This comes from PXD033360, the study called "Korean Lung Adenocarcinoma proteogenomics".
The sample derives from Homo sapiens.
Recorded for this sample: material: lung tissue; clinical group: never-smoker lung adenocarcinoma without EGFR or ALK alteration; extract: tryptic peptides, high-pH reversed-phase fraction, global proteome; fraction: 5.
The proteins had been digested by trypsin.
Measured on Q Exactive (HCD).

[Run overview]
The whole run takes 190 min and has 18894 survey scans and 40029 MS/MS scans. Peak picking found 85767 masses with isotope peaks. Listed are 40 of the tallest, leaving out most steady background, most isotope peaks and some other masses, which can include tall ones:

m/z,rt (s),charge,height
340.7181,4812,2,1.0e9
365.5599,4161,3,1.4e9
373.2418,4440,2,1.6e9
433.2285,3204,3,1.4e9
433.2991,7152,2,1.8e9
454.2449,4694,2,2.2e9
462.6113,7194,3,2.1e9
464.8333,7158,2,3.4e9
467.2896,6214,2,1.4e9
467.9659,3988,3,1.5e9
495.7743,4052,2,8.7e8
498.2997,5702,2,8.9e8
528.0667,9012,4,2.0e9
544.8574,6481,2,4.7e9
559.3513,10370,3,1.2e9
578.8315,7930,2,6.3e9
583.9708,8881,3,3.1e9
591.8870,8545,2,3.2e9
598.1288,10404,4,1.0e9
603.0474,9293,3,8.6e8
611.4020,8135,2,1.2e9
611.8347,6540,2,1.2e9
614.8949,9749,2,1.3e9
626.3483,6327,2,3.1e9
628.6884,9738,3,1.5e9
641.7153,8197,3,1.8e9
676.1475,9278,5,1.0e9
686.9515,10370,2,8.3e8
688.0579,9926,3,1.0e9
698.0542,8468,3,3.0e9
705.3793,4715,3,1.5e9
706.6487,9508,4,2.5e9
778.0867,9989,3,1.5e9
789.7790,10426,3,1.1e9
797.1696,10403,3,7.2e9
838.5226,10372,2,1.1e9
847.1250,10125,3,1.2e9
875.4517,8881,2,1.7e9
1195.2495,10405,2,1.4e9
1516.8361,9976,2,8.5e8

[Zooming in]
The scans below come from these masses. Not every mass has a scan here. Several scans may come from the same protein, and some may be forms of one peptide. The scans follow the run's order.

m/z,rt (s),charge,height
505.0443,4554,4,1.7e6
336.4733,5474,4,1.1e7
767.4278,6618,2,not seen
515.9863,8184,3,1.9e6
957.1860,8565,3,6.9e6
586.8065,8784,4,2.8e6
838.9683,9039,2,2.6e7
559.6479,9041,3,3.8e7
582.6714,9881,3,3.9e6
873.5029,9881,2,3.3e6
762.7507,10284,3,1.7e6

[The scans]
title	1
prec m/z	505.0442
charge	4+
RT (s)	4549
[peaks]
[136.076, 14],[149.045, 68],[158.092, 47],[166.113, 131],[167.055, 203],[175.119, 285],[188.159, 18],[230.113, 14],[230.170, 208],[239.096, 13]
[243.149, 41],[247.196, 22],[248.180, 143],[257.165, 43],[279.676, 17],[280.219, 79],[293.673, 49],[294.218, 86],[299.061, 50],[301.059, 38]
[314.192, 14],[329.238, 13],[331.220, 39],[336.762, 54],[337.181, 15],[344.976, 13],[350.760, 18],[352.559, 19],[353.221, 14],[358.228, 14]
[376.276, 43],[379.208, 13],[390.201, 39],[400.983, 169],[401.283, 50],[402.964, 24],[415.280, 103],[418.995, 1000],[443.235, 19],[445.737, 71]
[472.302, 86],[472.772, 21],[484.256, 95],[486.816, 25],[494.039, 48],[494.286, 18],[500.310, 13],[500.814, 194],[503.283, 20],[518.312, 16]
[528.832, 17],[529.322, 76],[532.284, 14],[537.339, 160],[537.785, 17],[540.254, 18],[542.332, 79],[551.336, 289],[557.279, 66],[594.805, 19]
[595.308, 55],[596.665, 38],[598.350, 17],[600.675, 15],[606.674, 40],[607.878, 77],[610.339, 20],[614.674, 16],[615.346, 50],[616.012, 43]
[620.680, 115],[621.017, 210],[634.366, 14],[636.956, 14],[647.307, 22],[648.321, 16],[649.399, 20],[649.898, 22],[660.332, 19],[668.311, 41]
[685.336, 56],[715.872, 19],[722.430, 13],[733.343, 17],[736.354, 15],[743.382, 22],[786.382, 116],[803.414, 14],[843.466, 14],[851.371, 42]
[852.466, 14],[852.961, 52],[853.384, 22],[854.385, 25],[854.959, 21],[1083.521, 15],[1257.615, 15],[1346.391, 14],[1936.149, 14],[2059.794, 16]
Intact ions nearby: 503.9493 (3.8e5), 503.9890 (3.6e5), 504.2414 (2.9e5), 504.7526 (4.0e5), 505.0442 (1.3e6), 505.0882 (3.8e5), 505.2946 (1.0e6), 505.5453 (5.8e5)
Ions assigned: y1 at 175.119, y2 at 331.220, y2^2+ at 166.113, y6 at 803.414, y9^2+ at 537.785, y10^2+ at 594.805, y12^2+ at 715.872, b1^2+ at 294.218, b2^2+ at 350.760, b3^2+ at 415.280, b4^2+ at 472.302, b5^2+ at 500.814, b6^2+ at 551.336, b7^2+ at 607.878, b9^2+ at 722.430, y1-NH3 at 158.092, y2-NH3 at 314.192, y3-NH3 at 443.235, y4-NH3 at 557.279, y5-NH3 at 685.336, y6-NH3 at 786.382, b6-H2O^2+ at 542.332, b8-H2O^2+ at 649.399, whole tag at 230.170, b8-H2O^2+ isotope at 649.898
Peptide: [+229.1629]-K[+229.1629]LENGTITQNERR
Reliability: very high, 99%

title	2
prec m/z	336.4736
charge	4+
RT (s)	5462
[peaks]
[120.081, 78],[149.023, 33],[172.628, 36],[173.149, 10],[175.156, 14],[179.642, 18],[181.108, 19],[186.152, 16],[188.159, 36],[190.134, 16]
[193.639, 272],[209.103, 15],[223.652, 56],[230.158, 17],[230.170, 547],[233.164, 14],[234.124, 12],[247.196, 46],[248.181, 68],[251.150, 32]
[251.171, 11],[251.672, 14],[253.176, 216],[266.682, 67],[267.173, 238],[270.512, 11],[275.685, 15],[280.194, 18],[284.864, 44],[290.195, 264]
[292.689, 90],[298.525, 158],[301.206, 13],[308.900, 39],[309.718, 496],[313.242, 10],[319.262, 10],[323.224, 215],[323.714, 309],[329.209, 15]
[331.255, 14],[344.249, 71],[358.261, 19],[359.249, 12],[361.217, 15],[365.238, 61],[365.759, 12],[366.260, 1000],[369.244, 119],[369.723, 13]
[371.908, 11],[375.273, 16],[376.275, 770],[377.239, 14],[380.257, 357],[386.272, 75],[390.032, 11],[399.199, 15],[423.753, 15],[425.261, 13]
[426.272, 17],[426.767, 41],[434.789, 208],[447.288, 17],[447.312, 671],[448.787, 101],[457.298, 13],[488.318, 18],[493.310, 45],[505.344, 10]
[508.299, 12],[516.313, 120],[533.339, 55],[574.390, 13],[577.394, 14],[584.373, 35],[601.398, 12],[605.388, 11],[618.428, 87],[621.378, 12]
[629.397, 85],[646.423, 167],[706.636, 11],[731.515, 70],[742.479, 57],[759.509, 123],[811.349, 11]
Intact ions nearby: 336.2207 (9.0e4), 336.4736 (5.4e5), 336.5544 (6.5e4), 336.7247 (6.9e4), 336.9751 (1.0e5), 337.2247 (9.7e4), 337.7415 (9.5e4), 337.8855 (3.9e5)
Ions assigned: y1 at 376.275, y2 at 447.312, y3 at 584.373, y3^2+ at 292.689, b1 at 386.272, b1^2+ at 193.639, b2 at 533.339, b2^2+ at 267.173, b3 at 646.423, b3^2+ at 323.714, b4 at 759.509, b4^2+ at 380.257, b5^2+ at 448.787, y1-NH3 at 359.249, b2-NH3 at 516.313, b3-NH3 at 629.397, b4-NH3 at 742.479, a2 at 505.344, a3 at 618.428, a4 at 731.515, int(HA-CO) at 181.108, int(HA) at 209.103, int(LH) at 251.150, immonium F at 120.081, whole tag at 230.170
Peptide: [+229.1629]-RFILHAK[+229.1629]
Reliability: very high, 99%

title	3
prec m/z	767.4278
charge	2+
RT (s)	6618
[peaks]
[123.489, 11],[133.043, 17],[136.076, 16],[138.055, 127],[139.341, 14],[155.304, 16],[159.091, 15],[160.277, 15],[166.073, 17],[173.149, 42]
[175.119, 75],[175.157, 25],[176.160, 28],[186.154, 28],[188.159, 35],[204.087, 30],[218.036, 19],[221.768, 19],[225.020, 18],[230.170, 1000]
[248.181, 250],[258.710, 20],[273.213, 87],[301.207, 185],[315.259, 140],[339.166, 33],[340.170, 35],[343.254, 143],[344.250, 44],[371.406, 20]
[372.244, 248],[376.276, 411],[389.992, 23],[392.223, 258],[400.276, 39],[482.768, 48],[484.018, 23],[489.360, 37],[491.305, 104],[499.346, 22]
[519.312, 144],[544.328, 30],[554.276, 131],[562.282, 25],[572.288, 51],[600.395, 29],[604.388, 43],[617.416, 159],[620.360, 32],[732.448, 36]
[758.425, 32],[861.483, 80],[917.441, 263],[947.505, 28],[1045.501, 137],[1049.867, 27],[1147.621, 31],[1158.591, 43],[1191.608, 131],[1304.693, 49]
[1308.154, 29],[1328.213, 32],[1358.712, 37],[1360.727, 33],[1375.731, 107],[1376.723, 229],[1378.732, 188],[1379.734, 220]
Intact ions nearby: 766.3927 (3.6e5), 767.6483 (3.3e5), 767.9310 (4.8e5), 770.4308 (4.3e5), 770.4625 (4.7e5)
Ions assigned: y1 at 376.276, y2 at 489.360, y3 at 617.416, y4 at 732.448, y5 at 861.483, y9 at 1191.608, b1 at 343.254, b2 at 400.276, b4 at 544.328, b7 at 917.441, b8 at 1045.501, b9 at 1158.591, y3-NH3 at 600.395, a1 at 315.259, precursor-H2O^2+ at 758.425, whole tag at 230.170
Peptide: [+229.1629]-LGGSQ[+0.9840]EDQIK[+229.1629]
Reliability: very high, 99%

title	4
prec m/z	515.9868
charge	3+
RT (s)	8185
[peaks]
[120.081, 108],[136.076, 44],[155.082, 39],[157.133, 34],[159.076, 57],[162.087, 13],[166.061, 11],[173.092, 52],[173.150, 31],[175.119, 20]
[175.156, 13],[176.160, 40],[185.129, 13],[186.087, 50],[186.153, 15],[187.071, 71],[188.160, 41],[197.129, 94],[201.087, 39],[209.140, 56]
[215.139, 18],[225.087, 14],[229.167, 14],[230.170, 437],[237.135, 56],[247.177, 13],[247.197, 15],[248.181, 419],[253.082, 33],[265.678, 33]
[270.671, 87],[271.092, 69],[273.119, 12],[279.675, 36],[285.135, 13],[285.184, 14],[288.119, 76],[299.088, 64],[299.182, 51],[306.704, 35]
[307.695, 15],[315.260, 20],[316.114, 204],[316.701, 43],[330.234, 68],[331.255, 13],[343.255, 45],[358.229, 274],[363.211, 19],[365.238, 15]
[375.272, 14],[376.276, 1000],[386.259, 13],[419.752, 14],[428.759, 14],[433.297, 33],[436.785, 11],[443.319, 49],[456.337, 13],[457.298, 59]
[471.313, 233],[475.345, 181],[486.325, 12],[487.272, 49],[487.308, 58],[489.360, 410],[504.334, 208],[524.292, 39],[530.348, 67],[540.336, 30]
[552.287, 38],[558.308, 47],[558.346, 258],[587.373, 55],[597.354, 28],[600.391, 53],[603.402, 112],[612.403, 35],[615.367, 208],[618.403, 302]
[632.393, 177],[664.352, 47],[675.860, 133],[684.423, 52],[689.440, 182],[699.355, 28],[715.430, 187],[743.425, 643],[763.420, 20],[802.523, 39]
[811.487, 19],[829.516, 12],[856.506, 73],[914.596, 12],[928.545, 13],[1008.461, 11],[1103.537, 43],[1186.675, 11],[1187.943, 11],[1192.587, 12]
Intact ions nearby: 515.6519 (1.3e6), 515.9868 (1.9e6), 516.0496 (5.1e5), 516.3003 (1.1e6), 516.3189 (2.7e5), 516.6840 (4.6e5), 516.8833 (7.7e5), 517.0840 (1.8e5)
Ions assigned: y1 at 376.276, y2 at 489.360, y3 at 618.403, y4 at 689.440, y5 at 802.523, b1 at 358.229, b2 at 471.313, b3 at 558.346, b4 at 615.367, b5 at 743.425, b6 at 856.506, y3-H2O at 600.391, b3-H2O at 540.336, b4-H2O at 597.354, a1 at 330.234, a2 at 443.319, a3 at 530.348, a4 at 587.373, a5 at 715.430, int(LA-CO) at 157.133, int(AE-CO) at 173.092, int(LA) at 185.129, int(GQ) at 186.087, int(AE) at 201.087, int(SGQ) at 273.119, whole tag at 230.170
Peptide: [+229.1629]-QLSGQLAELK[+229.1629] with an M+1 precursor
Reliability: very high, 99%

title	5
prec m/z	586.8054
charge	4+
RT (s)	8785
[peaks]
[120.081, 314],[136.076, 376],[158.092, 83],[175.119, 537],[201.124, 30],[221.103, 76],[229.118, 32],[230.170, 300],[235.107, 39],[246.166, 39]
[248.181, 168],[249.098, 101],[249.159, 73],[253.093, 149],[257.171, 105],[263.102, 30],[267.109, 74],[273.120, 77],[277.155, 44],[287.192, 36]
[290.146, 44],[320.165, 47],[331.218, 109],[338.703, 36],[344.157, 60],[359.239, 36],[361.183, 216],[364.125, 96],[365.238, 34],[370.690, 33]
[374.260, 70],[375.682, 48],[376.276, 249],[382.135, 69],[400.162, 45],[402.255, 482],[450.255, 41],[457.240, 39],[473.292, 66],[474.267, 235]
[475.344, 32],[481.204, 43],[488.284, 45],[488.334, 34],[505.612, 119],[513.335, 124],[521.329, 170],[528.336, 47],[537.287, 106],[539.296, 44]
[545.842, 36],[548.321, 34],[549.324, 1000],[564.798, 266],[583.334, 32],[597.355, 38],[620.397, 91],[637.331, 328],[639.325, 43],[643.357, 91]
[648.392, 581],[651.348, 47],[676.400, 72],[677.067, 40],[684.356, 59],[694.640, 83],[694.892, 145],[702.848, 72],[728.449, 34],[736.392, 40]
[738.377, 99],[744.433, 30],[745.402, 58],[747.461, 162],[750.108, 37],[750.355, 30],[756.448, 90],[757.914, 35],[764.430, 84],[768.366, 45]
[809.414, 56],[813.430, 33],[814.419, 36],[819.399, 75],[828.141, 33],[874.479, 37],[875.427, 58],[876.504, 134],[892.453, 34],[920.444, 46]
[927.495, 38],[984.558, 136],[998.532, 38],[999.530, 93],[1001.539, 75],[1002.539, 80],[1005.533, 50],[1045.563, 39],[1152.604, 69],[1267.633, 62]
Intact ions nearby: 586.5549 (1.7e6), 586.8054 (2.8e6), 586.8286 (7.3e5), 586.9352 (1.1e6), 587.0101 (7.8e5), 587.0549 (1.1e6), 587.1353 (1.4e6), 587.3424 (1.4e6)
Ions assigned: y1 at 175.119, y2 at 290.146, y3 at 361.183, y4 at 474.267, y5 at 637.331, y6 at 738.377, y7 at 809.414, b1 at 331.218, b2 at 402.255, b3 at 549.324, b4 at 648.392, b5 at 747.461, b6 at 876.504, b8^2+ at 564.798, y1-NH3 at 158.092, y2-NH3 at 273.120, y3-NH3 at 344.157, y4-NH3 at 457.240, y8-CH4SO at 892.453, y9-CH4SO at 1005.533, y10-CH4SO at 1152.604, y11-CH4SO at 1267.633, a2 at 374.260, a3 at 521.329, a4 at 620.397, int(VE-CO) at 201.124, int(VE) at 229.118, int(DF-CO) at 235.107, int(EH-H2O) at 249.098, int(YL-CO) at 249.159, int(HD) at 253.093, int(DF) at 263.102, int(EH) at 267.109, int(YL) at 277.155, int(EHD-H2O) at 364.125, int(EHD) at 382.135, int(HDF) at 400.162, int(VEHD) at 481.204, immonium F at 120.081, immonium Y at 136.076, whole tag at 230.170
Peptide: [+229.1629]-TAFVVEHDFIM[+15.9949]ATYLADR
Reliability: high, 90%

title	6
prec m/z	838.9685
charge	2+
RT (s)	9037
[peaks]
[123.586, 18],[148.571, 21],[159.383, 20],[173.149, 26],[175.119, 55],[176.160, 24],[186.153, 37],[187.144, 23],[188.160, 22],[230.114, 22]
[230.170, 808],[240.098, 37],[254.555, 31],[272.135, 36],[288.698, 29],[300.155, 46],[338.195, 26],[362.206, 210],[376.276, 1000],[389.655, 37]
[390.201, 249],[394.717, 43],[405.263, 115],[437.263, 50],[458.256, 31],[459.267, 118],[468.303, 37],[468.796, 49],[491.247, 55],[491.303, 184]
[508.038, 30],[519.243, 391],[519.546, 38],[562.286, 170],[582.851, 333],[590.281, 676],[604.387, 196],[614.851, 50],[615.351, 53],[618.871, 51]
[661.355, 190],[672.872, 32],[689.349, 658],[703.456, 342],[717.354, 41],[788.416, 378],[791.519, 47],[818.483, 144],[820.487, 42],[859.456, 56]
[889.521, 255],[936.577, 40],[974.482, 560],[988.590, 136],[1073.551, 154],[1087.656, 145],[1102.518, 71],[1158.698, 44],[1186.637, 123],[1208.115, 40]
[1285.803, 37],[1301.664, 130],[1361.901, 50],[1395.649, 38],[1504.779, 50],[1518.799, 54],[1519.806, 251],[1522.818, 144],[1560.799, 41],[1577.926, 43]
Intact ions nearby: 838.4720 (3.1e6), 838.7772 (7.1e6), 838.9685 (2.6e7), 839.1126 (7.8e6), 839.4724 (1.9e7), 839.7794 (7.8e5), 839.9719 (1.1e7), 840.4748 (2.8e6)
Ions assigned: y1 at 376.276, y2 at 491.303, y3 at 604.387, y4 at 703.456, y5 at 818.483, y6 at 889.521, y7 at 988.590, y8 at 1087.656, y9 at 1158.698, b1 at 390.201, b2 at 519.243, b3 at 590.281, b4 at 689.349, b5 at 788.416, b6 at 859.456, b7 at 974.482, b8 at 1073.551, b9 at 1186.637, b10 at 1301.664, a1 at 362.206, a2 at 491.247, a3 at 562.286, a4 at 661.355, int(EAV) at 300.155, whole tag at 230.170
Peptide: [+229.1629]-C[+57.0215]EAVVADVLDK[+229.1629]
Reliability: very high, 99%

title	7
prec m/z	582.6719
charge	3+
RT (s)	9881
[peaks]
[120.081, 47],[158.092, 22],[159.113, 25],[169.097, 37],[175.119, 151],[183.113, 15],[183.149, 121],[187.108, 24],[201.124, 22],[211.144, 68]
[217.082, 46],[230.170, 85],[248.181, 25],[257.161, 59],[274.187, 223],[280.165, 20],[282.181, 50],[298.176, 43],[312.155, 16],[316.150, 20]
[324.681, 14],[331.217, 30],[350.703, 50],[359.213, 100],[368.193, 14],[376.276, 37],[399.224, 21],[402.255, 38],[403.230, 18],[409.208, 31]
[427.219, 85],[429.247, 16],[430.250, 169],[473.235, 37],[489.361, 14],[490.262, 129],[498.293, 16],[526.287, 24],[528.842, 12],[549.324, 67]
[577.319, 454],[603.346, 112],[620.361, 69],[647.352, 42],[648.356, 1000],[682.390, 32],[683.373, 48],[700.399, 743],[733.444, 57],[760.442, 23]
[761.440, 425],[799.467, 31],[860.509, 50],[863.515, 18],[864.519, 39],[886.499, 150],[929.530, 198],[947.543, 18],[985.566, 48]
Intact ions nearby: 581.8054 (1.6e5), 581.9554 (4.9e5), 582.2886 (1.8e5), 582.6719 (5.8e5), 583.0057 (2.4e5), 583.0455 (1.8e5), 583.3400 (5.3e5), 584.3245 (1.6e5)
Ions assigned: y1 at 175.119, y2 at 274.187, y3 at 403.230, y4 at 490.262, y5 at 603.346, y6 at 700.399, y6^2+ at 350.703, y7 at 799.467, y8 at 886.499, y9 at 985.566, b1 at 359.213, b2 at 430.250, b3 at 577.319, b4 at 648.356, b5 at 761.440, b6 at 860.509, b7 at 947.543, y1-NH3 at 158.092, y2-NH3 at 257.161, y4-NH3 at 473.235, y6-H2O at 682.390, y6-NH3 at 683.373, b7-H2O at 929.530, a1 at 331.217, a2 at 402.255, a3 at 549.324, a4 at 620.361, a5 at 733.444, int(VS-CO) at 159.113, int(VS-H2O) at 169.097, int(LS-H2O) at 183.113, int(PL-CO) at 183.149, int(VS) at 187.108, int(LS) at 201.124, int(PL) at 211.144, int(SE) at 217.082, int(PLS-H2O) at 280.165, int(PLS) at 298.176, int(SEV) at 316.150, int(PLSE) at 427.219, int(PLSEV) at 526.287, immonium F at 120.081, whole tag at 230.170
Peptide: [+229.1629]-EAFAIVSVPLSEVR
Reliability: very high, 99%

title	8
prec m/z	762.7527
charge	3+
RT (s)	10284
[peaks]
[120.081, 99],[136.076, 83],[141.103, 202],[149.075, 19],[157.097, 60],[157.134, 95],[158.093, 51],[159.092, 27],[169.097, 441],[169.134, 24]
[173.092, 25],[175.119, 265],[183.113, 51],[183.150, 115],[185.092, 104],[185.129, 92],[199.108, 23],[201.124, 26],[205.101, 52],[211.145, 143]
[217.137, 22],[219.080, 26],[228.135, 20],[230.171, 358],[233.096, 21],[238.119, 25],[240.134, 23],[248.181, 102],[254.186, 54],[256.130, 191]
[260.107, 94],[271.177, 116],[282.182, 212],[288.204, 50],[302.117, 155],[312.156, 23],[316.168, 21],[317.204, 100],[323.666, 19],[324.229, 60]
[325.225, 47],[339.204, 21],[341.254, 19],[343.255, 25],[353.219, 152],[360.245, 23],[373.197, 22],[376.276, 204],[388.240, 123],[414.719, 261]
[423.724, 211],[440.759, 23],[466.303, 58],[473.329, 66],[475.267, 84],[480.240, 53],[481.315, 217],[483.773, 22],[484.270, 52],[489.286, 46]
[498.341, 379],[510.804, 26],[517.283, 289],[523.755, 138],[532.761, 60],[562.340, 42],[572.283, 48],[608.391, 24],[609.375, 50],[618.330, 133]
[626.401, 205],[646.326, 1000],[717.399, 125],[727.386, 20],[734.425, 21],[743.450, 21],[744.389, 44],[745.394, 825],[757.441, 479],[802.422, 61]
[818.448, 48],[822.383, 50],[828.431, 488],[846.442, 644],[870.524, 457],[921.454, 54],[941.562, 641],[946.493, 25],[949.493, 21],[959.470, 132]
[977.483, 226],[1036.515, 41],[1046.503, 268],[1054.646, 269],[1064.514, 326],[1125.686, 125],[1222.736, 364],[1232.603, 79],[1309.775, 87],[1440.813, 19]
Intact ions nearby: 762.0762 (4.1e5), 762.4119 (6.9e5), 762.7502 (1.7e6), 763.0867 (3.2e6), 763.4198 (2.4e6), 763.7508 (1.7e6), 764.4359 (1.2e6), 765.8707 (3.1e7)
Ions assigned: y1 at 175.119, y2 at 288.204, y4 at 498.341, y5 at 626.401, y6 at 757.441, y7 at 870.524, y8 at 941.562, y9 at 1054.646, y10 at 1125.686, y11 at 1222.736, y12 at 1309.775, y13 at 1440.813, b1 at 317.204, b2 at 388.240, b3 at 517.283, b4 at 646.326, b5 at 745.394, b6 at 846.442, b7 at 977.483, b8 at 1064.514, b10 at 1232.603, y1-NH3 at 158.093, y2-NH3 at 271.177, y4-NH3 at 481.315, y5-NH3 at 609.375, b5-H2O at 727.386, b6-H2O at 828.431, b7-H2O at 959.470, b8-H2O at 1046.503, a2 at 360.245, a3 at 489.286, a4 at 618.330, a5 at 717.399, a6 at 818.448, a7 at 949.493, a8 at 1036.515, int(PA-CO) at 141.103, int(SP-CO) at 157.097, int(AI-CO) at 157.134, int(PA) at 169.097, int(VT-H2O) at 183.113, int(PI-CO) at 183.150, int(SP) at 185.092, int(AI) at 185.129, int(VT) at 201.124, int(TM-CO) at 205.101, int(PI) at 211.145, int(MS) at 219.080, int(TM) at 233.096, int(SPA-H2O) at 238.119, int(SPA) at 256.130, int(MQ) at 260.107, int(PAI) at 282.182, int(AIM) at 316.168, int(PIL) at 324.229, int(QPI) at 339.204, int(PAIA) at 353.219, int(PAIAI) at 466.303, whole tag at 230.171
Peptide: [+229.1629]-SAEEVTMSPAIAIMQPILR
Reliability: very high, 99%

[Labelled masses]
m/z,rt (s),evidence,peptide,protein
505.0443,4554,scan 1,[+229.1629]-K[+229.1629]LENGTITQNERR,ITPR2
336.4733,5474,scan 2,[+229.1629]-RFILHAK[+229.1629],ABCE1
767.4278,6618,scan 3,[+229.1629]-LGGSQ[+0.9840]EDQIK[+229.1629],TALDO1
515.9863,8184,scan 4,[+229.1629]-QLSGQLAELK[+229.1629] with an M+1 precursor,ITPR2
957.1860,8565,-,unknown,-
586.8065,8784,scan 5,[+229.1629]-TAFVVEHDFIM[+15.9949]ATYLADR,ABCE1
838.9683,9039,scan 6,[+229.1629]-C[+57.0215]EAVVADVLDK[+229.1629],HSD17B4
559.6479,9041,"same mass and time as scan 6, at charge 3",[+229.1629]-C[+57.0215]EAVVADVLDK[+229.1629],HSD17B4
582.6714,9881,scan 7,[+229.1629]-EAFAIVSVPLSEVR,ITPR2
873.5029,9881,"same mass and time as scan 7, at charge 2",[+229.1629]-EAFAIVSVPLSEVR,ITPR2
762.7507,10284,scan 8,[+229.1629]-SAEEVTMSPAIAIMQPILR,ITPR2

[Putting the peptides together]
- Scans 1, 4, 7 and 8: 4 peptides of Inositol 1,4,5-trisphosphate-gated calcium channel ITPR2 (ITPR2, Q14571). These scans cover residues 427-440, 458-470, 1905-1923 and 2662-2671 of its 2701 residues.
- Scans 2 and 5: 2 peptides of ATP-binding cassette sub-family E member 1 (ABCE1, P61221). These scans cover residues 506-512 and 514-531 of its 599 residues.